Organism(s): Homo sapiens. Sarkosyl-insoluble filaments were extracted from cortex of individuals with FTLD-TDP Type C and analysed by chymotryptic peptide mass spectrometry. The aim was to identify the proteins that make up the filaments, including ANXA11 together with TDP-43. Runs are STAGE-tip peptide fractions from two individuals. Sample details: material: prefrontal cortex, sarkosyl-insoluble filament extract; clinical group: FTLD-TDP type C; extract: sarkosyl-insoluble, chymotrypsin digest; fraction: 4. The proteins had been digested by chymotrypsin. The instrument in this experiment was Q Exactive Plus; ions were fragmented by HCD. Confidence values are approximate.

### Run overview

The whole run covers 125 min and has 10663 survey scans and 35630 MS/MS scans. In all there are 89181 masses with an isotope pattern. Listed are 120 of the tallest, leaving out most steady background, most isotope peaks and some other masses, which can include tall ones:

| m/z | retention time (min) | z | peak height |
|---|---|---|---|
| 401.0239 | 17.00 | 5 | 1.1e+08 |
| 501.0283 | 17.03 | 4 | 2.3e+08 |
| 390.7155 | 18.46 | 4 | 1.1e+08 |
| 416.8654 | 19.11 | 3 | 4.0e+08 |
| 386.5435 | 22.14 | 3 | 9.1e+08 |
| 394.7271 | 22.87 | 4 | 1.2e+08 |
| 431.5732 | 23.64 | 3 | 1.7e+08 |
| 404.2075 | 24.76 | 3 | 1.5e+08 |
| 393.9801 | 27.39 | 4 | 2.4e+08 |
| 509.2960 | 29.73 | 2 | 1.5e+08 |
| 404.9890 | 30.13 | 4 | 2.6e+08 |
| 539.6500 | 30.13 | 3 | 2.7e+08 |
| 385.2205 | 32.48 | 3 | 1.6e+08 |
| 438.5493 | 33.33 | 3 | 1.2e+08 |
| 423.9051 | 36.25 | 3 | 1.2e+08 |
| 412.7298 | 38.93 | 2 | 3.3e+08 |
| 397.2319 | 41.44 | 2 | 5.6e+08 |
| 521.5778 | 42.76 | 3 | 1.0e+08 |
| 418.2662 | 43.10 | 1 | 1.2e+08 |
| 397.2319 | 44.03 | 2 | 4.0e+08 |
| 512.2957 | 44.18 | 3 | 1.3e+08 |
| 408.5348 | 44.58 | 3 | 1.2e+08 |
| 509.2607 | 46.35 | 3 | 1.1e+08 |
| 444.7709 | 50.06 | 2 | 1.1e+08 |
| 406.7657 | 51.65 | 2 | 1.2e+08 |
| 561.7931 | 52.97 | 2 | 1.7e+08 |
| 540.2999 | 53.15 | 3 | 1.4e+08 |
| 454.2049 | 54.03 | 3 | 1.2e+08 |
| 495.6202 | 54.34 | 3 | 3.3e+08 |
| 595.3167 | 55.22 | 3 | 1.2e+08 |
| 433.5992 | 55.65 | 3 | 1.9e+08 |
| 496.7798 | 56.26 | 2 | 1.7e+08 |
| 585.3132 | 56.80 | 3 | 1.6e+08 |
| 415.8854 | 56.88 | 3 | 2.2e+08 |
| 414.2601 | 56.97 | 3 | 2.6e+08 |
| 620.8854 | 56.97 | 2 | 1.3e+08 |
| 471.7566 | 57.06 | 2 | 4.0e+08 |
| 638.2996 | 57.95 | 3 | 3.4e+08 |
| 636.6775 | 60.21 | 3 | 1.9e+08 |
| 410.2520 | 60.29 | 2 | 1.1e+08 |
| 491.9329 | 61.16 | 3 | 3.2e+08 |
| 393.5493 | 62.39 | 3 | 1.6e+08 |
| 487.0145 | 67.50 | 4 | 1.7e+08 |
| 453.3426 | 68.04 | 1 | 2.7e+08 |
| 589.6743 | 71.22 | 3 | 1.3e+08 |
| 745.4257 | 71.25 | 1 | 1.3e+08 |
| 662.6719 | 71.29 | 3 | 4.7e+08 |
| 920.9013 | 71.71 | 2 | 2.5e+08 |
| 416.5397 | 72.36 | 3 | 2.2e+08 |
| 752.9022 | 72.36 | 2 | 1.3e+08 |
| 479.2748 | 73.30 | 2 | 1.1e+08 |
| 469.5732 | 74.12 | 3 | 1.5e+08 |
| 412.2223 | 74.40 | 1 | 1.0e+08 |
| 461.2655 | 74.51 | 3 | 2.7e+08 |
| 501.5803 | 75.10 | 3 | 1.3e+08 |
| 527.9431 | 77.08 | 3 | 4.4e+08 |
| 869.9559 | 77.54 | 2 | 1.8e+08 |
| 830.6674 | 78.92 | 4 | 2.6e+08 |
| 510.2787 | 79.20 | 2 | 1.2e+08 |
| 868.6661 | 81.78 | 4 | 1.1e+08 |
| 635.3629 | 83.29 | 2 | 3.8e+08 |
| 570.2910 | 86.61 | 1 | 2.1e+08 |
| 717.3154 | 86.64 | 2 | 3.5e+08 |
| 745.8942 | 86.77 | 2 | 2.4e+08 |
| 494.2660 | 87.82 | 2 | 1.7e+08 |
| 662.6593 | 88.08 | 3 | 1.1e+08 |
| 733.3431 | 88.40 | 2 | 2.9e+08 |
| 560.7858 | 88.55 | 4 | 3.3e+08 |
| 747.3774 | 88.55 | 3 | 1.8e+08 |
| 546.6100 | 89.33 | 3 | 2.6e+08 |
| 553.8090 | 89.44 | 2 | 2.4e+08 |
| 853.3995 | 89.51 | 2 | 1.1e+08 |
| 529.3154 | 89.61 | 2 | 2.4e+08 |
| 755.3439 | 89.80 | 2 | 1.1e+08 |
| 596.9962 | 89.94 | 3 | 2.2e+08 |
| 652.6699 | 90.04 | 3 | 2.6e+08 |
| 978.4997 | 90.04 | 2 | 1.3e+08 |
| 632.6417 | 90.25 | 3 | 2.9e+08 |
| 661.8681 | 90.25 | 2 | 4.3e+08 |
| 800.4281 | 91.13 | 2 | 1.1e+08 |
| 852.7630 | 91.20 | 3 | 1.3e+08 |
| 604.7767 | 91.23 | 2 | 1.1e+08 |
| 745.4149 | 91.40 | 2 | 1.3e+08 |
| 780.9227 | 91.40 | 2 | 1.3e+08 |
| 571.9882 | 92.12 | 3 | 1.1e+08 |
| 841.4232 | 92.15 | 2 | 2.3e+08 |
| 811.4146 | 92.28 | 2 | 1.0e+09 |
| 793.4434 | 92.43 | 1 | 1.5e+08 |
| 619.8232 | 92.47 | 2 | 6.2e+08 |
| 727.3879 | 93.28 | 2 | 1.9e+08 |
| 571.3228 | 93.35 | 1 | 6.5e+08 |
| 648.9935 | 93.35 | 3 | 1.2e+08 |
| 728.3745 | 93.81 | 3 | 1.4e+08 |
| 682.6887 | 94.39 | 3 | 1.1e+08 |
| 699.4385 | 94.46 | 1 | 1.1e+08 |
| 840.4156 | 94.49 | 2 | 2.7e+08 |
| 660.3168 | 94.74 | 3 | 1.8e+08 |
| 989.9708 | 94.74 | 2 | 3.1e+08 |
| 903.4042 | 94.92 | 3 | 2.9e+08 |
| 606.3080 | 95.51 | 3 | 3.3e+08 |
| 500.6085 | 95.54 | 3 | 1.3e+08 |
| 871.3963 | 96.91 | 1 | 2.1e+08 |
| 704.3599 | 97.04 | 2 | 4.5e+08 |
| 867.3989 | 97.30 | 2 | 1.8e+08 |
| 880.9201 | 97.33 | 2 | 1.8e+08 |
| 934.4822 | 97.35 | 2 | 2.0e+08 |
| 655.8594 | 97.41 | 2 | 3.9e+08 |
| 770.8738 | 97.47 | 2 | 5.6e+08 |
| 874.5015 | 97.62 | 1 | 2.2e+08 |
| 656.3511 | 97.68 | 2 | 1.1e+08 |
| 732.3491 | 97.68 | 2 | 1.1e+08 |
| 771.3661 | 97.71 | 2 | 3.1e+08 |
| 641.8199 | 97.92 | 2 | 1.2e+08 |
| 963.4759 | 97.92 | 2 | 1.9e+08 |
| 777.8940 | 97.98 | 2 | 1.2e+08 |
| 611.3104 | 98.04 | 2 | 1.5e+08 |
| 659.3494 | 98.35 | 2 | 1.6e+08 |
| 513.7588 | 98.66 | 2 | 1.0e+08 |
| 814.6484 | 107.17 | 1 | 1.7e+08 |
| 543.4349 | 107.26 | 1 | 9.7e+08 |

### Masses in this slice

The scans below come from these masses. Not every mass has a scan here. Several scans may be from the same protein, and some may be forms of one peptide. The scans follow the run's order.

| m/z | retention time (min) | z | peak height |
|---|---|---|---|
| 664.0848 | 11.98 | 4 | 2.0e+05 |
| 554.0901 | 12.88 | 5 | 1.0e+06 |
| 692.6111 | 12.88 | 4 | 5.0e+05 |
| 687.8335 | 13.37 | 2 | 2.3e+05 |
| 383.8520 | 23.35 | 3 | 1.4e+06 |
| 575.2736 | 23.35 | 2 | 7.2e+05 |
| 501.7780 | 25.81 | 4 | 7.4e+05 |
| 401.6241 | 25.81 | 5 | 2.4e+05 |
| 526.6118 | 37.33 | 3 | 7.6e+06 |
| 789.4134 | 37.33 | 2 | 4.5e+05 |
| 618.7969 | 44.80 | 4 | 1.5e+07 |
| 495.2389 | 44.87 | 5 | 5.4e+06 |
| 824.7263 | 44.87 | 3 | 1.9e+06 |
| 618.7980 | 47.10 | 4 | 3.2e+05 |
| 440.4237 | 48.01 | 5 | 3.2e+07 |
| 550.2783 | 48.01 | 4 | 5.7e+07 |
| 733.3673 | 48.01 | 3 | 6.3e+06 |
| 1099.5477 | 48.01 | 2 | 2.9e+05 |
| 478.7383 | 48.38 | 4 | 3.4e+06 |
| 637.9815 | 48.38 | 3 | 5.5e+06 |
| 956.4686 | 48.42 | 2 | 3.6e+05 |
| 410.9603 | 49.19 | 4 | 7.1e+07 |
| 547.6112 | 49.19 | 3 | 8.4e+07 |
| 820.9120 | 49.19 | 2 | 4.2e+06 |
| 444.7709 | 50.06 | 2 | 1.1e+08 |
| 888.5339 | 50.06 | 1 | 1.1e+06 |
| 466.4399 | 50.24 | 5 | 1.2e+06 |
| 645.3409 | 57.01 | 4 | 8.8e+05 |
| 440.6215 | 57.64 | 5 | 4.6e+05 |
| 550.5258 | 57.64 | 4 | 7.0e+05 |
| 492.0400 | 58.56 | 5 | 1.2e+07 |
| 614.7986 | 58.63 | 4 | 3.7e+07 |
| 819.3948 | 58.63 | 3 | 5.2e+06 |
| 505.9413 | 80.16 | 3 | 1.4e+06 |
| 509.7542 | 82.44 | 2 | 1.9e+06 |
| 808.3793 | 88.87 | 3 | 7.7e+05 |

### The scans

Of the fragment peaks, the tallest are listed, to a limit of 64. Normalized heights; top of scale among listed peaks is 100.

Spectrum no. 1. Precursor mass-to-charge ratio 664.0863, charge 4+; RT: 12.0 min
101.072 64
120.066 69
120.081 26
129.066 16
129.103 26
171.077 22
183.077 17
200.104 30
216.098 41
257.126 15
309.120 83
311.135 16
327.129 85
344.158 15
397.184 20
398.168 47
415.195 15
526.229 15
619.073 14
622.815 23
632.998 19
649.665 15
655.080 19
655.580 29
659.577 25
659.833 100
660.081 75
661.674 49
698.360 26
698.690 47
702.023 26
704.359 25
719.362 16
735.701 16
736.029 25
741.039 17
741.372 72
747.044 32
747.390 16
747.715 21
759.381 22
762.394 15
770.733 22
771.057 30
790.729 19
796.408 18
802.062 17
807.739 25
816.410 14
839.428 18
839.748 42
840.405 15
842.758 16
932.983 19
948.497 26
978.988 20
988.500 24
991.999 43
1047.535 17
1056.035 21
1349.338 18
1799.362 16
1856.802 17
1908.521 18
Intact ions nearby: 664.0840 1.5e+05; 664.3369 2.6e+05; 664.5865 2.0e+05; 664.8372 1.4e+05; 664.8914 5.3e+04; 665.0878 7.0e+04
Peak assignments: p-17^4+ 659.83, b3-17 327.13, p-17^4+ isotope 660.08, b14-18^2+ 741.37, y1 120.07, a1 101.07, y18^3+ 661.67, b4-17 398.17, y18^2+ 992.00, b2 216.10, y20^3+ 747.04, internal-QA 200.10, y17^2+ 948.50, imm(F) 120.08, y19^3+ 704.36, p-18^4+ 659.58, y21^3+ 770.73, y19^2+ 1056.04, b4-18 397.18, y7 796.41, y19-17^2+ 1047.54, internal-GA 129.07, y13-18^2+ 747.39, b5-17 526.23, internal-QQ 257.13, b3 344.16, b4 415.20
Peptide matches:
1) QSQAQQSGAQQTKKDKDKKN(deam)ASFT (confidence 65%)
2) QSQAQQSGAQ(deam)QTKKDKDKKNASFT (confidence 5%)
3) QSQAQQSGAQQ(deam)TKKDKDKKNASFT (confidence 5%)
4) none of these (confidence 25%)
Localization is not certain.

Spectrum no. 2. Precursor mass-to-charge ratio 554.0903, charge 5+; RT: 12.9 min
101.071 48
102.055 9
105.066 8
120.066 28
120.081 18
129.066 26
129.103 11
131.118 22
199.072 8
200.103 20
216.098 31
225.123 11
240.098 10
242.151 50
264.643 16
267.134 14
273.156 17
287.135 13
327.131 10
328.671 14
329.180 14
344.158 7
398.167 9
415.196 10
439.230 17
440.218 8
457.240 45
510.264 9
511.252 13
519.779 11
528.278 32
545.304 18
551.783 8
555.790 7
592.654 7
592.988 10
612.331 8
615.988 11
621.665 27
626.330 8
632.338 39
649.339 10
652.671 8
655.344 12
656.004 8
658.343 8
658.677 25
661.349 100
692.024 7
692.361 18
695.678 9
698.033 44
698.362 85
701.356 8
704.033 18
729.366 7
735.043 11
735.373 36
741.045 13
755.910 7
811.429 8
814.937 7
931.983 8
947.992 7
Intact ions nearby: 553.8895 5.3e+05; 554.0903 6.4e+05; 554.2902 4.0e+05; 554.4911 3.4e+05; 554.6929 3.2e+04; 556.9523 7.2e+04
Peak assignments: y18^3+ 661.35, b2 242.15, imm(Q) 101.07, b4 457.24, y17^3+ 632.34, b5 528.28, internal-QS 216.10, y1 120.07, internal-GA 129.07, internal-QA 200.10, imm(F) 120.08, y19^3+ 704.03, b4-18 439.23, y2 267.13, b3 329.18, internal-SQA 287.14, b5-17 511.25, b2-17 225.12, y9^2+ 519.78, internal-QSQA 415.20, y6-18 649.34, b5-18 510.26, y1-18 102.06, b4-17 440.22, y14-17^2+ 811.43, y17^2+ 947.99, internal-QSQ 344.16, y13^2+ 755.91
Peptide matches:
1) LQSQAQQSGAQQTKKDKDKKNASFT at M+1 (confidence 90%)

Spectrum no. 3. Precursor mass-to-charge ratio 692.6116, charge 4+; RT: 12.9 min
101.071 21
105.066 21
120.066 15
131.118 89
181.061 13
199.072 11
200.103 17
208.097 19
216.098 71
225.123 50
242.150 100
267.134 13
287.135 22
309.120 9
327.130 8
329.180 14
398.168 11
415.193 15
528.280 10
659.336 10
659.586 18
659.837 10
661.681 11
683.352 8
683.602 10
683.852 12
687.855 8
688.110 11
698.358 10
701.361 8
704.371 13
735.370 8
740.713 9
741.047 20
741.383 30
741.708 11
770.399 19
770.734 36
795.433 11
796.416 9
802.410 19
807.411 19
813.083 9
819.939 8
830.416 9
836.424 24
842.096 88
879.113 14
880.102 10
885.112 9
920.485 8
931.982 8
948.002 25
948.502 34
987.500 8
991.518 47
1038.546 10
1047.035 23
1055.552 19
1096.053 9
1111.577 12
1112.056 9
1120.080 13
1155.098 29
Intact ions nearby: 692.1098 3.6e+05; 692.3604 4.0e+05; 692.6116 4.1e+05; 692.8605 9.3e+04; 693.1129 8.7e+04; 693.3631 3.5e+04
Peak assignments: b2 242.15, y23^3+ 842.10, internal-SGA 216.10, b2-17 225.12, y18^2+ 991.52, y21^3+ isotope 770.73, y17^2+ isotope 948.50, y21^2+ 1155.10, y17^2+ 948.00, y19-17^2+ 1047.04, internal-SQA 287.14, imm(Q) 101.07, y19^2+ 1055.55, y21^3+ 770.40, internal-QSQA 415.19, y1 120.07, b3 329.18, y2 267.13, y7 795.43, p-17^4+ isotope 688.11, y9 1038.55, b5 528.28, y22^3+ 813.08, y14^2+ 819.94, p-17^4+ 687.86
Peptide matches:
1) LQSQAQQSGAQQTKKDKDKKNASFT at M+2 (confidence 99%)

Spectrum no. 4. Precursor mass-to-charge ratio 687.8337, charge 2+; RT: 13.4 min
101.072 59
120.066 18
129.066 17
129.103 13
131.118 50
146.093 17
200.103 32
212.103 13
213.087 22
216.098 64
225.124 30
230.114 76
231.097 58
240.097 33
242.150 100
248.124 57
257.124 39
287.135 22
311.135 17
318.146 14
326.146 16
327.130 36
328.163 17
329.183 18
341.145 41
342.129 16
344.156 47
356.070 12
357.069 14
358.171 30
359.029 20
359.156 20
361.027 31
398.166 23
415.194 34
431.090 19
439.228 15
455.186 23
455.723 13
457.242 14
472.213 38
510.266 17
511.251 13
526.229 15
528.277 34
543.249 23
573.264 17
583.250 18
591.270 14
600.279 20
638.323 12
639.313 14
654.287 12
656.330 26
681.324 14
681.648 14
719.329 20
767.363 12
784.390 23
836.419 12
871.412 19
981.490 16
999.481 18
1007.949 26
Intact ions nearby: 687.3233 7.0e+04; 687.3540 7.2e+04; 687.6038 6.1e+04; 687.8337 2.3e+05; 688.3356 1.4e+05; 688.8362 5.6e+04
Peak assignments: b2 242.15, y2-18 230.11, internal-QS 216.10, imm(Q) 101.07, y2-17 231.10, y2 248.12, internal-QSQ 344.16, internal-QQ 257.12, b5 528.28, internal-QSQA 415.19, internal-QA 200.10, b2-17 225.12, y3-18 358.17, b6 656.33, b7 784.39, internal-SQA 287.14, y7 719.33, y3-17 359.16, b8 871.41, b10 999.48, b3 329.18, y1 120.07, internal-GA 129.07, y6-18 573.26, b5-18 510.27, internal-QAQ 328.16, b10-18 981.49, internal-QSQ-18 326.15, b4-18 439.23, y6 591.27, b6-17 639.31, b4 457.24, b5-17 511.25, b7-17 767.36, b6-18 638.32
Peptide matches:
1) LQSQAQQSGAQQT (confidence 99%)

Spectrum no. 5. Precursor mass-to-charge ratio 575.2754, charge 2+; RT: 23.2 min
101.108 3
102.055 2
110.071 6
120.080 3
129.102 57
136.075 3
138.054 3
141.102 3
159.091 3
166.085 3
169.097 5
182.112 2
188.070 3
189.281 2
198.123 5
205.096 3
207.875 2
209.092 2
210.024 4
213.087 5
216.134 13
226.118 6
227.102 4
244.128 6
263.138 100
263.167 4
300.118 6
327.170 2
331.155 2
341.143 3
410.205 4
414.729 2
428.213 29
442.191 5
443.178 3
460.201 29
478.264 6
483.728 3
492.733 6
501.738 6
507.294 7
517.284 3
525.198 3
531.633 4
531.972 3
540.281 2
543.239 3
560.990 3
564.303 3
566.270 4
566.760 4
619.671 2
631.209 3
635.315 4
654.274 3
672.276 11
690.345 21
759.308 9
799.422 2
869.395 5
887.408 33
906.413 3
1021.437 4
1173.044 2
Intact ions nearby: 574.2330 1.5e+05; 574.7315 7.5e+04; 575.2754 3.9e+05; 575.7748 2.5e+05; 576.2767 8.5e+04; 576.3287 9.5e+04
Peak assignments: y2 263.14, b8 887.41, b4 460.20, internal-PDSK 428.21, y6 690.35, a2 216.13, b6 672.28, b7 759.31, b2 244.13, internal-PDS 300.12, y4 478.26, b9^2+ 492.73, b2-18 226.12, b4-18 442.19, b8-18 869.40, internal-DP 213.09, p-18^2+ 566.27, b2-17 227.10, p-17^2+ 566.76, y9 1021.44, b4-17 443.18, b9-18^2+ 483.73, imm(F) 120.08, a1 101.11, y8 906.41, b6-18 654.27, y1 166.09, b3-18 327.17
Peptide matches:
1) KDTDPDSKPF (confidence 99%)

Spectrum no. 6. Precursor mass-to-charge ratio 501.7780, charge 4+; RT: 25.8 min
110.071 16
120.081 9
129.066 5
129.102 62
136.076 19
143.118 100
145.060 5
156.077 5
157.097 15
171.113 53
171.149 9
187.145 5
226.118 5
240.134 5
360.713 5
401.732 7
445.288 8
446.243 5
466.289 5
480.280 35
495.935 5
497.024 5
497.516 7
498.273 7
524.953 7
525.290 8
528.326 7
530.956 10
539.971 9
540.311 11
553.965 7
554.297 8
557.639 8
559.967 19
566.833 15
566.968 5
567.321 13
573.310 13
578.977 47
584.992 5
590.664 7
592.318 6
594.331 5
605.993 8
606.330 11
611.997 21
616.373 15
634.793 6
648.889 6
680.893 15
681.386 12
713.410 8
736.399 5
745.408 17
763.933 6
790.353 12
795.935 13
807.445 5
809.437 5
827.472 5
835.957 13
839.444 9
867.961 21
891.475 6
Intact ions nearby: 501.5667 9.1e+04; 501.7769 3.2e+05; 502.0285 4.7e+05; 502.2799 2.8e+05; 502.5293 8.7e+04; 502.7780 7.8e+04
Peak assignments: a2 143.12, internal-VG-28 129.10, b2 171.11, y16^3+ 578.98, y16^2+ 867.96, y17^3+ 612.00, y15^3+ 559.97, y13^2+ 745.41, y10^2+ 566.83, y11^2+ 616.37, internal-VG 157.10, y12^2+ 680.89, y14^2+ 795.94, y16-64^2+ 835.96, y14^3+ 530.96, y15^2+ 839.44, y13-64^2+ 713.41, y4 445.29, p-17^4+ 497.52, y5-64 528.33, y14-64^2+ 763.93, y12-64^2+ 648.89, y5 592.32, y8 891.48, y13-18^2+ 736.40, y8^2+ 446.24, internal-GS 145.06, y6^2+ 360.71, y15-64^2+ 807.45
Peptide matches:
1) AVVGSTEEVKIGNKM(ox)AKAR (confidence 99%)

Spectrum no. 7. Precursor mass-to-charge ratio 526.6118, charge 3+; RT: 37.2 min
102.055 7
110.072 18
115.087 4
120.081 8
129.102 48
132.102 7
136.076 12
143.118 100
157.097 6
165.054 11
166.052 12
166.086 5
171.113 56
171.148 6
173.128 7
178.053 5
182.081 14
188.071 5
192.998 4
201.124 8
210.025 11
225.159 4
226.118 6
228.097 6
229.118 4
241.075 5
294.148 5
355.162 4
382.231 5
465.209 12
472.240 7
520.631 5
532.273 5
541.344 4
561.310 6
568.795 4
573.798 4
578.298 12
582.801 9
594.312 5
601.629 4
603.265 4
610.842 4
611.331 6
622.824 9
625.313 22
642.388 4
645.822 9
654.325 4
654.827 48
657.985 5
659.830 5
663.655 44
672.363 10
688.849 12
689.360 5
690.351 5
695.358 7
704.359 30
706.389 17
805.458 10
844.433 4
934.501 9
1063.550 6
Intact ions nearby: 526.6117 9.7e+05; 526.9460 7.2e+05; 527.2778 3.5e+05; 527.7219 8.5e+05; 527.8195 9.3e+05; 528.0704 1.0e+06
Relative to scan 6, this peptide measures about 426.27 Da lighter. Recurring here: scan 6's b2. Moved by the same mass, divided by the ion's charge: that scan's y5 to 166.05 (y1 here), y8 to 465.21 (y4 here), y13^2+ to 532.27 (y9^2+ here), y14^2+ to 582.80 (y10^2+ here), y16^2+ to 654.83 (y12^2+ here).
Peak assignments: a2 143.12, b2 171.11, y12^2+ 654.83, internal-VG-28 129.10, y13^2+ 704.36, y6 706.39, y4 465.21, y1 166.05, y5 578.30, y7 805.46, y13-64^2+ 672.36, y12-64^2+ 622.82, y8 934.50, y12-18^2+ 645.82, y10^2+ 582.80, internal-EV-28 201.12, y13-18^2+ 695.36, imm(E) 102.06, internal-VG 157.10, y9 1063.55, y2 294.15, y9^2+ 532.27, y6-17 689.36, internal-EV 229.12, y10-18^2+ 573.80, y6-64 642.39
Peptide matches:
1) AVVGSTEEVKIGNKM(ox) (confidence 99%)

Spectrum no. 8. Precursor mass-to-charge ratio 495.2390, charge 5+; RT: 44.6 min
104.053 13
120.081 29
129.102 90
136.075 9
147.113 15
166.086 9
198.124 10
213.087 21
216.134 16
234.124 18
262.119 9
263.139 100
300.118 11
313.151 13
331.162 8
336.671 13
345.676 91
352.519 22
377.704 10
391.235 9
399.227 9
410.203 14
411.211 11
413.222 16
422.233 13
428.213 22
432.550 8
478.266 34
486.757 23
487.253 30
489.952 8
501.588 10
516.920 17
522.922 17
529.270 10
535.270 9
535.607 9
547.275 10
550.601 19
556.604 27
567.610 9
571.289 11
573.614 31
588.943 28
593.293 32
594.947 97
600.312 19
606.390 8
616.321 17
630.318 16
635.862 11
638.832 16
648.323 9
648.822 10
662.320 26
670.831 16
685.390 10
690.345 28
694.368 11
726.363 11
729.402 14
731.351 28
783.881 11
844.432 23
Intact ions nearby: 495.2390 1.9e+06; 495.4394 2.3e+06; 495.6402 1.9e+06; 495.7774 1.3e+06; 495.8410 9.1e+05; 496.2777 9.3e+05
Against scan 5, this peptide measures about 1322.62 Da heavier. Shared peaks include that scan's y1, y2, y4 and y6.
Peak assignments: y2 263.14, b14^3+ 594.95, y6^2+ 345.68, y4 478.27, y5 593.29, imm(F) 120.08, y6 690.35, b13^3+ 556.60, b10^2+ 662.32, b7^2+ 486.76, internal-PDSK 428.21, internal-DP 213.09, b12^3+ 522.92, internal-SK 216.13, imm(M) 104.05, b6^2+ 422.23, y6-18^2+ 336.67, internal-DSK-18 313.15, internal-PDS 300.12, b11^2+ 726.36, b12^2+ 783.88, internal-SK-18 198.12, y3 391.24, y1 166.09, internal-DSK 331.16
Peptide matches:
1) RRC(cam)KLEEM(ox)GFKDTDPDSKPF (confidence 99%)

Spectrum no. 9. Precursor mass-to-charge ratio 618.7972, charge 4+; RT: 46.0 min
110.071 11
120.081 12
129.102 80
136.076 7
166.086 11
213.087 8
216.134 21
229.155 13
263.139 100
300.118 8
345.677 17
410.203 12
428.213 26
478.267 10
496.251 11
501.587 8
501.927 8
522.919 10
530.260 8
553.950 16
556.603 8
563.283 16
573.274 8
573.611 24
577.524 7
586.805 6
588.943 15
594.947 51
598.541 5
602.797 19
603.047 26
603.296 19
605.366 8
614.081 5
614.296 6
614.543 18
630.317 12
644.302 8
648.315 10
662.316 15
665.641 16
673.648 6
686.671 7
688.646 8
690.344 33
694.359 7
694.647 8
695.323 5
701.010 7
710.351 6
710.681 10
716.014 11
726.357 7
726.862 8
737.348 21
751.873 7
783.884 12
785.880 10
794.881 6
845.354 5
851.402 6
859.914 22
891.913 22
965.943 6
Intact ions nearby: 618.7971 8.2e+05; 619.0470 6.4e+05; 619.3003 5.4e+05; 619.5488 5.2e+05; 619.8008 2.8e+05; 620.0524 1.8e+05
Same neutral mass as scan 8, at another charge. The peaks in common include scan 8's b12^3+, b13^3+, b14^3+, y1, y2, y4, y6 and y6^2+.
Peak assignments: y2 263.14, b14^3+ 594.95, y6 690.34, internal-PDSK 428.21, p-64^4+ isotope 603.05, b14^2+ 891.91, internal-SK 216.13, b18^3+ 737.35, p-64^4+ 2nd isotope 603.30, p-64^4+ 602.80, p-17^4+ 614.54, y6^2+ 345.68, b16^3+ 665.64, b10^2+ 662.32, imm(F) 120.08, b12^2+ 783.88, y1 166.09, y4 478.27, b12^3+ 522.92, internal-PDS 300.12, b17^3+ 694.65, b13^3+ 556.60, internal-DP 213.09, b11^2+ isotope 726.86, b11^2+ 726.36, p-18^4+ 614.30
Peptide matches:
1) RRC(cam)KLEEM(ox)GFKDTDPDSKPF (confidence 90%)

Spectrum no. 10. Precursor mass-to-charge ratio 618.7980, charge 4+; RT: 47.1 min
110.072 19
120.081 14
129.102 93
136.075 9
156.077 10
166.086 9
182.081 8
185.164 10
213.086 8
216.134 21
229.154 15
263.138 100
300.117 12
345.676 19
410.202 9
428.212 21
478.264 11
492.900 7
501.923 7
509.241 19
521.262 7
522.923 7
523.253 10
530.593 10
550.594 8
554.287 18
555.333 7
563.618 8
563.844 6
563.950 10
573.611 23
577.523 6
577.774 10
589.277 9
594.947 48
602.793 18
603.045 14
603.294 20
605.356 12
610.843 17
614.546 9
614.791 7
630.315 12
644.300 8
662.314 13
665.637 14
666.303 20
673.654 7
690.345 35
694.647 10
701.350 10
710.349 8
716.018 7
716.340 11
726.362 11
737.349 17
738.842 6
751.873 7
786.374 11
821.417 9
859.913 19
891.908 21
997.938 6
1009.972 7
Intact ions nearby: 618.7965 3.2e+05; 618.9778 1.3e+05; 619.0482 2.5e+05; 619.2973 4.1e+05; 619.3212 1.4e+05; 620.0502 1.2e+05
Same precursor as scan 9. Shared peaks include scan 9's b16^3+, b17^3+, b18^3+, y1, y2, y4, y6 and y6^2+.
Peak assignments: y2 263.14, b14^3+ 594.95, y6 690.35, b14^2+ 891.91, internal-PDSK 428.21, p-64^4+ 2nd isotope 603.29, y6^2+ 345.68, p-64^4+ 602.79, b18^3+ 737.35, imm(F) 120.08, b16^3+ 665.64, p-64^4+ isotope 603.05, b10^2+ 662.31, internal-PDS 300.12, y4 478.26, b11^2+ 726.36, b17^3+ 694.65, b12^3+ isotope 523.25, y1 166.09, p-17^4+ 614.55, b12^3+ 522.92, b16^2+ 997.94
Peptide matches:
1) RRC(cam)KLEEM(ox)GFKDTDPDSKPF (confidence 90%)

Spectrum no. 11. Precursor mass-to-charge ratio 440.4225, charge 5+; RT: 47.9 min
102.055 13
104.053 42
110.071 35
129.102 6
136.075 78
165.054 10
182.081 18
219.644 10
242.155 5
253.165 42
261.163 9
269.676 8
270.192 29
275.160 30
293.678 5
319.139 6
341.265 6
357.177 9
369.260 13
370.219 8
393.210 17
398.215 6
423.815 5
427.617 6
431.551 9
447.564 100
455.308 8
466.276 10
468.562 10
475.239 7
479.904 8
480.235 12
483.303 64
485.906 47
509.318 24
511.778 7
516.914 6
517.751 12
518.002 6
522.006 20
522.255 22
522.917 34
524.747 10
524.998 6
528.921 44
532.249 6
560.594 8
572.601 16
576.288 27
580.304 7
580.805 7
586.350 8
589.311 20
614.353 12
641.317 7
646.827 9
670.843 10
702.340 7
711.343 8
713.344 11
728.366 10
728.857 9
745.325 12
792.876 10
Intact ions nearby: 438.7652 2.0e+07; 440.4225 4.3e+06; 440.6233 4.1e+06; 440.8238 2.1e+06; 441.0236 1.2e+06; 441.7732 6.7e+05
Peak assignments: y10^3+ 447.56, imm(Y) 136.08, b4 483.30, y11^3+ 485.91, y12^3+ 528.92, imm(M) 104.05, b2-17 253.17, imm(H) 110.07, b2 270.19, y4 576.29, y1 182.08, y13^3+ 572.60, imm(E) 102.06, b3 369.26, y5 713.34, y10^2+ 670.84, b4-17 466.28, y12^2+ 792.88, y5^2+ 357.18, internal-RVN 370.22, a4 455.31, y3 475.24, y2 319.14, a3 341.27, b4^2+ 242.16
Peptide matches:
1) IRVNMEDLREQTHTRHY (confidence 99%)

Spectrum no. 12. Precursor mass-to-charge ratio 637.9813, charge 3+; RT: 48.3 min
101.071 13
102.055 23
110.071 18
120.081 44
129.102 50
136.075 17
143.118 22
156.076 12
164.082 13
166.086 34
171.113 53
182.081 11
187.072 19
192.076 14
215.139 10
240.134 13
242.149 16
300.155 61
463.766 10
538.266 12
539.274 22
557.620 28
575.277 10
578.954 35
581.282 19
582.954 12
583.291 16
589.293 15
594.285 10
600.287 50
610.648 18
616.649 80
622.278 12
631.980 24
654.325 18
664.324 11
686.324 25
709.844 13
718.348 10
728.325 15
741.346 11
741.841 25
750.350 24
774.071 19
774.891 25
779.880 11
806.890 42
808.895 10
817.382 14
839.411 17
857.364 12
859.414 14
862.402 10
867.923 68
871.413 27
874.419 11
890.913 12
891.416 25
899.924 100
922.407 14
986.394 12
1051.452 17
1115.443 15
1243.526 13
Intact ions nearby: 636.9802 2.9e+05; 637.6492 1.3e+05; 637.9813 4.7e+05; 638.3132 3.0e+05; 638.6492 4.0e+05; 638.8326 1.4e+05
Peak assignments: y14^2+ 899.92, p-64^3+ 616.65, y14-64^2+ 867.92, b3 300.16, b2 171.11, y14^3+ 600.29, imm(F) 120.08, y12^2+ 806.89, y1 166.09, y13^2+ 871.41, y12-64^2+ 774.89, y10^2+ 686.32, y14-17^2+ 891.42, y11-17^2+ 741.84, p-18^3+ 631.98, y11^2+ 750.35, imm(E) 102.06, a2 143.12, y4 581.28, internal-GE 187.07, y10-64^2+ 654.33, y13-64^2+ 839.41, y8-64 1051.45, internal-LQ 242.15, y8 1115.44, y5 728.33, y7-64 922.41, y9 1243.53, imm(Q) 101.07, y9^2+ 622.28, y7 986.39, y14-18^2+ 890.91, y12^3+ 538.27, y6 857.36, y11-18^2+ 741.35, y5-64 664.32, b8^2+ 463.77, y13-18^2+ 862.40, y11-64^2+ 718.35
Peptide matches:
1) LGELQKKEEEM(ox)RQMF (confidence 90%)
2) LGELQKKEEEMRQM(ox)F (confidence 5%)
Localization is not certain.

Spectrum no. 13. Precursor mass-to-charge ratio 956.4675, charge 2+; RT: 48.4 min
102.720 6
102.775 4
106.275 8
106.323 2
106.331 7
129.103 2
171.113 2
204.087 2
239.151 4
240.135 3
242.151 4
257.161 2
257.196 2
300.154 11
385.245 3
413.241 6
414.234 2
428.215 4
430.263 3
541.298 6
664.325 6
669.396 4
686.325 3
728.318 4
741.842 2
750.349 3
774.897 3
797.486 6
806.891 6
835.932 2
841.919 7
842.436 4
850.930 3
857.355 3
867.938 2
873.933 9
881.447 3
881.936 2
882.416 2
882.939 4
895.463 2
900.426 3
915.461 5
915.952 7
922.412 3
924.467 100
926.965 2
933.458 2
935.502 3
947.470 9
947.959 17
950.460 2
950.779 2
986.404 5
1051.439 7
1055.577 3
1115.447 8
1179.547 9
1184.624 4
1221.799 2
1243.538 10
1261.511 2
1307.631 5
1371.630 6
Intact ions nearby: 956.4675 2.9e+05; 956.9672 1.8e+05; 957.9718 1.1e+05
The same neutral mass as scan 12, in a different charge state and at about the same time. A modification may sit on another residue here, which would move the fragments between the two sites. Shared peaks include that scan's y5, y6, y7, y8, y9, y10^2+, y11^2+ and y12^2+.
Peak assignments: p-64^2+ 924.47, p-17^2+ 947.96, b3 300.15, y9 1243.54, p-18^2+ 947.47, y9-64 1179.55, b14^2+ 873.93, y8 1115.45, b4 413.24, b5 541.30, y5-64 664.33, b7 797.49, y12^2+ 806.89, y10 1371.63, y10-64 1307.63, y7 986.40, y5 728.32, b10 1184.62, b6 669.40, internal-GELQ 428.22, y6 857.36, a4 385.25, y11^2+ 750.35, b9 1055.58, y10^2+ 686.33, y7-64 922.41, y12-64^2+ 774.90, y11-17^2+ 741.84, b2 171.11
Peptide matches:
1) LGELQKKEEEMRQM(ox)F (confidence 55%)
2) LGELQKKEEEM(ox)RQMF (confidence 40%)
Localization is not certain.

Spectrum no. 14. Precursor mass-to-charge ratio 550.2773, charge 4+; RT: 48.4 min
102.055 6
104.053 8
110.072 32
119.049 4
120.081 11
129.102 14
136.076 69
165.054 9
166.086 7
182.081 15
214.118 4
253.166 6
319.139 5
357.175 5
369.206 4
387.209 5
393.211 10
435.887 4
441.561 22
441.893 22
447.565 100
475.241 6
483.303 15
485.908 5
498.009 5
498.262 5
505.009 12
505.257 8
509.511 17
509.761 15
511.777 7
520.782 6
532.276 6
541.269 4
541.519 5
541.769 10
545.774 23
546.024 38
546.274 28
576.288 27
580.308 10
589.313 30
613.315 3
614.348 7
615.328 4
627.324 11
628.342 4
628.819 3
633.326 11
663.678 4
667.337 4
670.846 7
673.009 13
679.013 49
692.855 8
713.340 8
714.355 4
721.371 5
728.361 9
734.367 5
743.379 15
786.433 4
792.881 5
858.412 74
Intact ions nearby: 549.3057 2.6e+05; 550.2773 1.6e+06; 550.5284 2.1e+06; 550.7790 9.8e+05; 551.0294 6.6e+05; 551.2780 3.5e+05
Same neutral mass as scan 11, at another charge. The peaks in common include that scan's y3, y4, y5, y5^2+, y10^2+, y10^3+, y11^3+ and y12^2+.
Peak assignments: y10^3+ 447.57, b7 858.41, imm(Y) 136.08, p-17^4+ 546.02, imm(H) 110.07, p-17^4+ isotope 546.27, y4 576.29, p-18^4+ 545.77, y1 182.08, b6 743.38, b4 483.30, b16^3+ 673.01, b15^3+ 627.32, y11^2+ 728.36, y5 713.34, b11^2+ 692.86, imm(M) 104.05, b5 614.35, y10^2+ 670.85, b2-17 253.17, internal-HTRH 532.28, y3 475.24, imm(E) 102.06, y11^3+ 485.91, y5^2+ 357.18, y12^2+ 792.88, y2 319.14, b12-18^2+ 734.37, internal-VN 214.12, b10^2+ 628.82
Peptide matches:
1) IRVNMEDLREQTHTRHY (confidence 99%)

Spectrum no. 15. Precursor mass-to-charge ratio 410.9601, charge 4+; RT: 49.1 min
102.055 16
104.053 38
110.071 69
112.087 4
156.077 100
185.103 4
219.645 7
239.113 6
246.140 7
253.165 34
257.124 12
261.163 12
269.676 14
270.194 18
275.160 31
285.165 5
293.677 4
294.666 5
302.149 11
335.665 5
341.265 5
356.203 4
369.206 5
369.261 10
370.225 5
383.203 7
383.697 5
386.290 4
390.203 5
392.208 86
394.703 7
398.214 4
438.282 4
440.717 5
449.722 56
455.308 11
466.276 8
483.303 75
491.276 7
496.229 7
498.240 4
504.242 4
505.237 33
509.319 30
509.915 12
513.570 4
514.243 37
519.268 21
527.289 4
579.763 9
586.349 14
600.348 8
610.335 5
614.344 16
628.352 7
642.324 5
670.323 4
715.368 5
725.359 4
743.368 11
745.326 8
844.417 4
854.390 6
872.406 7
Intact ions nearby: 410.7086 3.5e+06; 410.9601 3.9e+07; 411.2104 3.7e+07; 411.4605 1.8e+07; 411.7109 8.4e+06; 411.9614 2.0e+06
Compared with scan 11, this peptide measures about 557.26 Da lighter. Recurring here: scan 11's b2, b3 and b4. Shifted by that mass, divided by the ion's charge: that scan's y5 to 156.08 (y1 here), y10^2+ to 392.21 (y6^2+ here), y12^2+ to 514.24 (y8^2+ here).
Peak assignments: y1 156.08, y6^2+ 392.21, b4 483.30, imm(H) 110.07, y7^2+ 449.72, imm(M) 104.05, y8^2+ 514.24, b2-17 253.17, y8-18^2+ 505.24, b2 270.19, b5 614.34, imm(E) 102.06, a5 586.35, y2 257.12, y12^3+ 509.92, a4 455.31, b3 369.26, y9^2+ 579.76, b4-17 466.28, y6-18^2+ 383.20, y2-18 239.11, y6-17^2+ 383.70, y7-18^2+ 440.72, y5^2+ 335.67, a3 341.27, y5 670.32, internal-LREQ 527.29, imm(R-17) 112.09
Peptide matches:
1) IRVNMEDLREQTH (confidence 99%)

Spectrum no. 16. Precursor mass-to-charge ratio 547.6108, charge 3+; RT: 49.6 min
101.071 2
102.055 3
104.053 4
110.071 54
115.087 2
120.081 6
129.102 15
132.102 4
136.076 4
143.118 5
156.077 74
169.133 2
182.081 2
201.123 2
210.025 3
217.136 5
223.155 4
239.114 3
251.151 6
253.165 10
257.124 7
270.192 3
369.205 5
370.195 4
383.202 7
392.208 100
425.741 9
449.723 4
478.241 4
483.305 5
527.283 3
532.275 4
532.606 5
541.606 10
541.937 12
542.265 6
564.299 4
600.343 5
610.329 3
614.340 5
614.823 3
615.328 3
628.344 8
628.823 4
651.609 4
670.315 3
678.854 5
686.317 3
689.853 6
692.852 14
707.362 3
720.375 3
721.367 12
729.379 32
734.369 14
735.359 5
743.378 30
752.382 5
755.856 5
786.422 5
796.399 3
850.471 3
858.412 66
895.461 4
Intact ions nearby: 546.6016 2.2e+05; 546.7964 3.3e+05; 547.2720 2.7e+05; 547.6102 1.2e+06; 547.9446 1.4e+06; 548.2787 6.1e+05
The same neutral mass as scan 15, in a different charge state and at about the same time. Shared peaks include scan 15's b2, b4, b5, y1, y2, y6^2+ and y7^2+.
Peak assignments: y6^2+ 392.21, y1 156.08, b7 858.41, imm(H) 110.07, b6 743.38, b11^2+ 692.85, b12-18^2+ 734.37, p-17^3+ 541.94, b2-17 253.17, p-18^3+ 541.61, y6-18^2+ 383.20, y2 257.12, b5 614.34, b4 483.31, y12-17^2+ 755.86, b10^2+ 628.82, imm(M) 104.05, b9^2+ 564.30, y7^2+ 449.72, y11^2+ 686.32, b2 270.19, y2-18 239.11, imm(E) 102.06, imm(Q) 101.07
Peptide matches:
1) IRVNMEDLREQTH (confidence 99%)

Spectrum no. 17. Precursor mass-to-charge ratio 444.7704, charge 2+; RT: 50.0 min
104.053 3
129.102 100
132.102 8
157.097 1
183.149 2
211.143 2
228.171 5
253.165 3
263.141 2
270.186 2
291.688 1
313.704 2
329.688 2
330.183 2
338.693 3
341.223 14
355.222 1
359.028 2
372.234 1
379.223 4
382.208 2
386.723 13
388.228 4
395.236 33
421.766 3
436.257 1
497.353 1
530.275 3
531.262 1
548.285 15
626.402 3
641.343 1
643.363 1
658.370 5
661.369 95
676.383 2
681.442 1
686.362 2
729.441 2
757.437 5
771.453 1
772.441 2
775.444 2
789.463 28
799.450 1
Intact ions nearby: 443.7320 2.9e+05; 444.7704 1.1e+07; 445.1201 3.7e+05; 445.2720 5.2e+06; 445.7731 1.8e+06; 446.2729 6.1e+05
Peak assignments: y5 661.37, y6^2+ 395.24, y6 789.46, y4 548.29, y6-17^2+ 386.72, y1 132.10, b2 228.17, b6 757.44, b6^2+ 379.22, y4-18 530.28, b5 626.40, imm(M) 104.05, a6 729.44, y6-17 772.44, y2 263.14, b2-17 211.14, b5^2+ 313.70, b4 497.35, y5-18 643.36, y4-17 531.26, p-17^2+ 436.26, y6-18 771.45
Peptide matches:
1) VKLREML (confidence 99%)

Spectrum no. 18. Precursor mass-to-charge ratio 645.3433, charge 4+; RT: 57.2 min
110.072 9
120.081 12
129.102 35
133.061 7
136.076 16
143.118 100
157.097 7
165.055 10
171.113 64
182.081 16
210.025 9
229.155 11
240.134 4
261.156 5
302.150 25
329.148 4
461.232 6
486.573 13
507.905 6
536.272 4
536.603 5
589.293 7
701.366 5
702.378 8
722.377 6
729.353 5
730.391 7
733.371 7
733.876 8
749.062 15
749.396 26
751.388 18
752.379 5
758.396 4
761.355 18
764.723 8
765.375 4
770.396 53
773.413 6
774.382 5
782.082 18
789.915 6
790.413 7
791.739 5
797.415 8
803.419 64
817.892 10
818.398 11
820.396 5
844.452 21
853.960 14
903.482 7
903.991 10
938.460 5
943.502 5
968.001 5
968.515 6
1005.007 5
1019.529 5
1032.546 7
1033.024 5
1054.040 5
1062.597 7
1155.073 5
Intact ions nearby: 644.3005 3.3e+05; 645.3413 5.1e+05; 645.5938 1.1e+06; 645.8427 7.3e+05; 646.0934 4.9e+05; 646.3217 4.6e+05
Compared with scan 6, this peptide measures about 574.26 Da heavier. Shared peaks include scan 6's b2. Shifted by that mass, divided by the ion's charge: that scan's y8^2+ to 733.37 (y12^2+ here), y10^2+ to 853.96 (y14^2+ here), y13^2+ to 1032.55 (y17^2+ here), y14^3+ to 722.38 (y18^3+ here), y15^3+ to 751.39 (y19^3+ here).
Peak assignments: a2 143.12, y21^3+ 803.42, b2 171.11, y20^3+ 770.40, internal-VG-28 129.10, y2 302.15, y19^3+ 751.39, imm(Y) 136.08, y14^2+ 853.96, y12^2+ isotope 733.88, y13^2+ isotope 790.41, y17^2+ 1032.55, internal-VG 157.10, y12^2+ 733.37, y13^2+ 789.92, y18^3+ 722.38
Peptide matches:
1) AVVGSTEEVKIGNKM(ox)AKARQYPW (confidence 99%)

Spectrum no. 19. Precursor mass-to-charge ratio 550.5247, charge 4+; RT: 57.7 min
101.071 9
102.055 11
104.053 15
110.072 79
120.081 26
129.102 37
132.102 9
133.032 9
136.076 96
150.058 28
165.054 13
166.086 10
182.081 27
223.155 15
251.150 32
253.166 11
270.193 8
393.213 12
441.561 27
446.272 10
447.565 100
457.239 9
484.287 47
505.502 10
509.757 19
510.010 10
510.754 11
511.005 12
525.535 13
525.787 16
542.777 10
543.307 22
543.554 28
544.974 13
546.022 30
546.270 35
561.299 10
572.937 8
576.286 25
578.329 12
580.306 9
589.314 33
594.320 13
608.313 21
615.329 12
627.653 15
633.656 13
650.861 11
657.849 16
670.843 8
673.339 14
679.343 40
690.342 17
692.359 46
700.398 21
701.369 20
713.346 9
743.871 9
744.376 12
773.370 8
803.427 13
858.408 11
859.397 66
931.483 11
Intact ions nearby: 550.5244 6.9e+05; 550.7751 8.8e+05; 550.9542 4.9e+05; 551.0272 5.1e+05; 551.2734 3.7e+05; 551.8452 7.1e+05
Relative to scan 14, the neutral mass is about 0.99 Da heavier. The peaks in common include that scan's y1, y4, y5, y10^2+ and y10^3+. Moved by the same mass, divided by the ion's charge: that scan's b4 to 484.29, b5 to 615.33, b6 to 744.38, b7 to 859.40, b15^3+ to 627.65.
Peak assignments: y10^3+ 447.57, imm(Y) 136.08, imm(H) 110.07, b7 859.40, b4 484.29, p-17^4+ 546.27, p-18^4+ 546.02, y1 182.08, y4 576.29, imm(M) 104.05, b15^3+ 627.65, b16^3+ 673.34, b6 744.38, b5 615.33, imm(E) 102.06, b2-17 253.17, y13^2+ 858.41, b12^2+ 743.87, y5 713.35, imm(Q) 101.07, y10^2+ 670.84, b2 270.19
Peptide matches:
1) IRVN(deam)MEDLREQTHTRHY (confidence 98%)

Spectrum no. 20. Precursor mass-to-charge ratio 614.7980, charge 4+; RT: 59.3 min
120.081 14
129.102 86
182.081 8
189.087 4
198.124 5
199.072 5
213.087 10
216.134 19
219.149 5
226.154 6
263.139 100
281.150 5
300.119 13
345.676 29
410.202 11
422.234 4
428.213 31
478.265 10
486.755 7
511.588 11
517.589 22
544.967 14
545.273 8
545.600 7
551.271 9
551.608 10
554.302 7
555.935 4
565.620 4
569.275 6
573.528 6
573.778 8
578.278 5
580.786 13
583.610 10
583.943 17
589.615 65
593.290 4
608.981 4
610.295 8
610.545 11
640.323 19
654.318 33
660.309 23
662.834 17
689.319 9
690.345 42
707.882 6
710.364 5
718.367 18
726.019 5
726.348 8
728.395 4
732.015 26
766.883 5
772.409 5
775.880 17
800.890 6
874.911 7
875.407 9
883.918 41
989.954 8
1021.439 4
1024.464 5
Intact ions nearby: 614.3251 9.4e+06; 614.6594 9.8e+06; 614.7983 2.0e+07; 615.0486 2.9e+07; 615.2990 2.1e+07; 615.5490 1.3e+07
Relative to scan 8, the neutral mass is about 16.00 Da lighter. Recurring here: that scan's b6^2+, b7^2+, y2, y4, y5, y6 and y6^2+. Moved by the same mass, divided by the ion's charge: scan 8's b10^2+ to 654.32, b11^2+ to 718.37, b12^2+ to 775.88, b12^3+ to 517.59, b13^3+ to 551.27.
Peak assignments: y2 263.14, b14^3+ 589.62, y6 690.35, b14^2+ 883.92, b10^2+ 654.32, internal-PDSK 428.21, y6^2+ 345.68, b18^3+ 732.02, b16^3+ 660.31, b12^3+ 517.59, internal-SK 216.13, b11^2+ 718.37, b12^2+ 775.88, imm(F) 120.08, b9^2+ 580.79, internal-PDS 300.12, p-17^4+ 610.55, y4 478.27, b13^3+ isotope 551.61, internal-DP 213.09, b17^3+ 689.32, b13^3+ 551.27, b14-17^2+ 875.41, b16^2+ 989.95, p-18^4+ 610.30, b7^2+ 486.76, b14-18^2+ 874.91, internal-KP 226.15, internal-SK-18 198.12, b17-18^2+ 1024.46, b6^2+ 422.23, y5 593.29, y9 1021.44
Peptide matches:
1) RRC(cam)KLEEMGFKDTDPDSKPF (confidence 99%)

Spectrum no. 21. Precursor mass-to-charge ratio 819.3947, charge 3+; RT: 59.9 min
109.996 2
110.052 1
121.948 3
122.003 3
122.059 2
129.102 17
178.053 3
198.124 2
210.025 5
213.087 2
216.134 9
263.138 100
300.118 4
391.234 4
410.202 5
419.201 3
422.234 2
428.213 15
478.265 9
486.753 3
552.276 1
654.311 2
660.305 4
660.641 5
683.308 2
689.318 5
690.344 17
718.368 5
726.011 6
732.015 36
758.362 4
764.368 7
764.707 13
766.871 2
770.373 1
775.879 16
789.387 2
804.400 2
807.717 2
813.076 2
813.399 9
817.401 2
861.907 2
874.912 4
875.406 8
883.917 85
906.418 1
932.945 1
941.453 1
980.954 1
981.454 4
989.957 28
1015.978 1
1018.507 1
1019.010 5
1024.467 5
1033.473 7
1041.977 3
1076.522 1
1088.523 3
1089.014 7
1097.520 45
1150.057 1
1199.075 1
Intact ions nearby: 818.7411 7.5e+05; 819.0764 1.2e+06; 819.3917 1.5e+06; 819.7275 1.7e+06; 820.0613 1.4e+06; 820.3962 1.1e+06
Same neutral mass as scan 20, at another charge. The peaks in common include that scan's b7^2+, b11^2+, b12^2+, b14^2+, b16^2+, y2, y4 and y6.
Peak assignments: y2 263.14, b14^2+ 883.92, b18^2+ 1097.52, b16^2+ 989.96, y6 690.34, b12^2+ 775.88, internal-PDSK 428.21, internal-SK 216.13, y4 478.27, b14-17^2+ 875.41, b17^2+ 1033.47, b18-17^2+ 1089.01, b17-18^2+ 1024.47, b11^2+ 718.37, b14-18^2+ 874.91, y3 391.23, internal-PDS 300.12, b18-18^2+ 1088.52, b7^2+ 486.75, b6^2+ 422.23, internal-SK-18 198.12, internal-DP 213.09, b13-18^2+ 817.40, b12-18^2+ 766.87, b8^2+ 552.28, y8 906.42, b16-18^2+ 980.95
Peptide matches:
1) RRC(cam)KLEEMGFKDTDPDSKPF (confidence 99%)

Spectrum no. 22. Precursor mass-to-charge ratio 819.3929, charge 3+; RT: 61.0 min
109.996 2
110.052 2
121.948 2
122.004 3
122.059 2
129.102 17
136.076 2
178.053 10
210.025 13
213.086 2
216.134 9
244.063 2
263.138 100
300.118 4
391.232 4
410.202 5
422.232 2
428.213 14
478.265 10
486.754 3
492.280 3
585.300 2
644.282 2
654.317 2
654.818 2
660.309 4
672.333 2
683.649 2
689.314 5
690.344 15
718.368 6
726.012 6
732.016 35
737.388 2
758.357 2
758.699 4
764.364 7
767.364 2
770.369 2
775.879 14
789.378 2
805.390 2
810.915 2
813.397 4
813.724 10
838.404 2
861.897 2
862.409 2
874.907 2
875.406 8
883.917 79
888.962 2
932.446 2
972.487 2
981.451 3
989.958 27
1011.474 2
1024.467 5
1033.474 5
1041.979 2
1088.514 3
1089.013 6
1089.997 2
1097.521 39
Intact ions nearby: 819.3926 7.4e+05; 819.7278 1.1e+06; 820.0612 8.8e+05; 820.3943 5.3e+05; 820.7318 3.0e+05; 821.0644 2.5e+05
The same precursor as scan 21. Shared peaks include scan 21's b14^2+, b16^2+, b17^2+, b18^2+, y2, y3, y4 and y6.
Peak assignments: y2 263.14, b14^2+ 883.92, b18^2+ 1097.52, b16^2+ 989.96, y6 690.34, internal-PDSK 428.21, b12^2+ 775.88, p-17^3+ 813.72, y4 478.27, internal-SK 216.13, b14-17^2+ 875.41, b18-17^2+ 1089.01, b11^2+ 718.37, b17^2+ 1033.47, b17-18^2+ 1024.47, internal-PDS 300.12, y3 391.23, p-18^3+ 813.40, b16-17^2+ 981.45, b7^2+ 486.75, b18-18^2+ 1088.51, b14-18^2+ 874.91, b6^2+ 422.23, y6-18 672.33, b10^2+ isotope 654.82, b12-17^2+ 767.36, b15^2+ 932.45, b10^2+ 654.32, internal-DP 213.09
Peptide matches:
1) RRC(cam)KLEEMGFKDTDPDSKPF (confidence 99%)

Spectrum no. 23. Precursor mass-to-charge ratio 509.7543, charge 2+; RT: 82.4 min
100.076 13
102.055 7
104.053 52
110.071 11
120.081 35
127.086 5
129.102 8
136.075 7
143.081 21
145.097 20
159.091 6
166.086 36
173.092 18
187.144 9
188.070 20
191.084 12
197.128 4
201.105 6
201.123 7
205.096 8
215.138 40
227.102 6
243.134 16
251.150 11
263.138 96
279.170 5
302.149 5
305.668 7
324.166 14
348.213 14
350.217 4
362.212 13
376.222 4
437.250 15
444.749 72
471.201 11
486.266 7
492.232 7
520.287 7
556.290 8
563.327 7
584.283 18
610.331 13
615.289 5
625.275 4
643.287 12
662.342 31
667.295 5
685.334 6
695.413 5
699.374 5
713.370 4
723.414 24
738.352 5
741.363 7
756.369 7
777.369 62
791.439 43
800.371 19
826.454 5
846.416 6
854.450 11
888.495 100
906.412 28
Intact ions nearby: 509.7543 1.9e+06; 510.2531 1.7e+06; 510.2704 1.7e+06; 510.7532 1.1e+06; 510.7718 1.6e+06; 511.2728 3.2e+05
Peak assignments: y2 263.14, imm(M) 104.05, y1 166.09, imm(F) 120.08, a2 145.10, b2 173.09, internal-SVHL 437.25, internal-SVH 324.17, b6 643.29, imm(H) 110.07, internal-M(ox)SVH 471.20, b7 756.37, y7 846.42, b7-18 738.35, a6 615.29, internal-VHL 350.22, b6-18 625.28, y3 376.22
Peptide matches:
1) ATM(ox)SVHLPF (confidence 99%)

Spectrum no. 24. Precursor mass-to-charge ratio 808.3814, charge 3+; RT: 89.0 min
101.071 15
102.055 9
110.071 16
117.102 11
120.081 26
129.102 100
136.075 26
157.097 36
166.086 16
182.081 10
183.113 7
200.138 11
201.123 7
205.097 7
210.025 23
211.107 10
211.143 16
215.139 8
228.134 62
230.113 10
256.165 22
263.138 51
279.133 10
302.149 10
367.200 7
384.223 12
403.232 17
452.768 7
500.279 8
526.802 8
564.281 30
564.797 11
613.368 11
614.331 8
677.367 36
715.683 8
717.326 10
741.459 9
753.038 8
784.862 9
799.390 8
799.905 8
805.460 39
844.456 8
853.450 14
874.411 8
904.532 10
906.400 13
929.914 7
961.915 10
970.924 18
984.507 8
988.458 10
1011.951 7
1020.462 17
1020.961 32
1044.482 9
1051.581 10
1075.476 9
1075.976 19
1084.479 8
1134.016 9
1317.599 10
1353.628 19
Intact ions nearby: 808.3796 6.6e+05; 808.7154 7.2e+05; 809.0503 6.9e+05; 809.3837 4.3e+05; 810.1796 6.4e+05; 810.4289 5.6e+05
Peak assignments: a2 129.10, internal-VQ 228.13, y6 805.46, y5 677.37, b2 157.10, y16^2+ isotope 1020.96, y4 564.28, imm(F) 120.08, b3 256.17, y17-17^2+ 1075.98, y15^2+ 970.92, y16^2+ 1020.46, y6^2+ 403.23, imm(H) 110.07, imm(Q) 101.07, y14^2+ 906.40, b4 384.22, internal-VQ-28 200.14, y5-64 613.37, y2 279.13, y16-64^2+ 988.46, y7 904.53, y15-18^2+ 961.92, y8 1051.58, y10 1317.60, imm(E) 102.06, y6-64 741.46, y17-18^2+ 1075.48, y18^2+ 1134.02, y12^2+ 784.86, y17^2+ 1084.48, y4-64 500.28, y2-64 215.14, b4-17 367.20, y7^2+ 452.77, y16-17^2+ 1011.95
Peptide matches:
1) GVVQVENENHC(triox)DFVKLREM(ox)L (confidence 85%)
2) none of these (confidence 15%)

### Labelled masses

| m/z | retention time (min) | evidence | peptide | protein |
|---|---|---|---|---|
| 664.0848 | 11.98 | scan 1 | QSQAQQSGAQQTKKDKDKKN(deam)ASFT (uncertain) | SEPTIN11, if the peptide is right |
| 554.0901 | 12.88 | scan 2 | LQSQAQQSGAQQTKKDKDKKNASFT at M+1 | SEPTIN11 |
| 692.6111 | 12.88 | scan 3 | LQSQAQQSGAQQTKKDKDKKNASFT at M+2 | SEPTIN11 |
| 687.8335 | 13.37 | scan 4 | LQSQAQQSGAQQT | SEPTIN11 |
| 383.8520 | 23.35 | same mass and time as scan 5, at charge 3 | KDTDPDSKPF | SEPTIN11 (or a close relative) |
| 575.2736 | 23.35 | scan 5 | KDTDPDSKPF | SEPTIN11 (or a close relative) |
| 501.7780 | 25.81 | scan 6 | AVVGSTEEVKIGNKM(ox)AKAR | SEPTIN11 |
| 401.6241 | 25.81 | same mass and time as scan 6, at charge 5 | AVVGSTEEVKIGNKM(ox)AKAR | SEPTIN11 |
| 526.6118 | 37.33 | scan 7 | AVVGSTEEVKIGNKM(ox) | SEPTIN11 |
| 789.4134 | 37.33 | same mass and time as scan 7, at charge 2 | AVVGSTEEVKIGNKM(ox) | SEPTIN11 |
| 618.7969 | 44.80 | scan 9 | RRC(cam)KLEEM(ox)GFKDTDPDSKPF | SEPTIN11 (or a close relative) |
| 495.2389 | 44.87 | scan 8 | RRC(cam)KLEEM(ox)GFKDTDPDSKPF | SEPTIN11 (or a close relative) |
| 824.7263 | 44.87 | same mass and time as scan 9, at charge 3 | RRC(cam)KLEEM(ox)GFKDTDPDSKPF | SEPTIN11 (or a close relative) |
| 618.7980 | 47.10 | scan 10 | RRC(cam)KLEEM(ox)GFKDTDPDSKPF | SEPTIN11 (or a close relative) |
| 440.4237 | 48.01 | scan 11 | IRVNMEDLREQTHTRHY | SEPTIN11 (or a close relative) |
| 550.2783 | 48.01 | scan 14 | IRVNMEDLREQTHTRHY | SEPTIN11 (or a close relative) |
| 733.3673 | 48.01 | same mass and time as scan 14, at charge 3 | IRVNMEDLREQTHTRHY | SEPTIN11 (or a close relative) |
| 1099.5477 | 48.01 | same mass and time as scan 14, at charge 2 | IRVNMEDLREQTHTRHY | SEPTIN11 (or a close relative) |
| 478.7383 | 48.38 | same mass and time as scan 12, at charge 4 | LGELQKKEEEM(ox)RQMF (site uncertain) | SEPTIN11 (or a close relative) |
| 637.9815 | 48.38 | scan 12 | LGELQKKEEEM(ox)RQMF (site uncertain) | SEPTIN11 (or a close relative) |
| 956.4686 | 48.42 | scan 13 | LGELQKKEEEMRQM(ox)F (site uncertain) | SEPTIN11 (or a close relative) |
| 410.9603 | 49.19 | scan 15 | IRVNMEDLREQTH | SEPTIN11 (or a close relative) |
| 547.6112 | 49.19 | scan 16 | IRVNMEDLREQTH | SEPTIN11 (or a close relative) |
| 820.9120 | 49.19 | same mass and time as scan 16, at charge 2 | IRVNMEDLREQTH | SEPTIN11 (or a close relative) |
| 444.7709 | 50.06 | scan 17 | VKLREML | SEPTIN11 (or a close relative) |
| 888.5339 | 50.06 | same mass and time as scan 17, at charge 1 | VKLREML | SEPTIN11 (or a close relative) |
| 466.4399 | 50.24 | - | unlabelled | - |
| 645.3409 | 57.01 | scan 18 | AVVGSTEEVKIGNKM(ox)AKARQYPW | SEPTIN11 |
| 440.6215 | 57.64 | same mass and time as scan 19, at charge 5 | IRVN(deam)MEDLREQTHTRHY | SEPTIN11 (or a close relative) |
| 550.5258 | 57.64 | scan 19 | IRVN(deam)MEDLREQTHTRHY | SEPTIN11 (or a close relative) |
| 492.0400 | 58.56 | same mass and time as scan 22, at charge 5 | RRC(cam)KLEEMGFKDTDPDSKPF | SEPTIN11 (or a close relative) |
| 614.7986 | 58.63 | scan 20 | RRC(cam)KLEEMGFKDTDPDSKPF | SEPTIN11 (or a close relative) |
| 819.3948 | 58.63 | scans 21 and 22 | RRC(cam)KLEEMGFKDTDPDSKPF | SEPTIN11 (or a close relative) |
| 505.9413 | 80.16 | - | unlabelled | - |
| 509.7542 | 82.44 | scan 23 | ATM(ox)SVHLPF | SEPTIN11 |
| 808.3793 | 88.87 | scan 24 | GVVQVENENHC(triox)DFVKLREM(ox)L | SEPTIN11 (or a close relative) |

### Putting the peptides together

- Scans 2, 3, 4, 5, 6, 7, 8, 9, 10, 11, 12, 13, 14, 15, 16, 17, 18, 19, 20, 21, 22, 23 and 24: 13 peptides of Septin-11 (SEPTIN11, Q9NVA2). These scans cover residues 226-294, 298-317, 331-345 and 405-429 of its 429 residues. 7 of the peptides could also come from a close relative. Scan 1 may belong here too.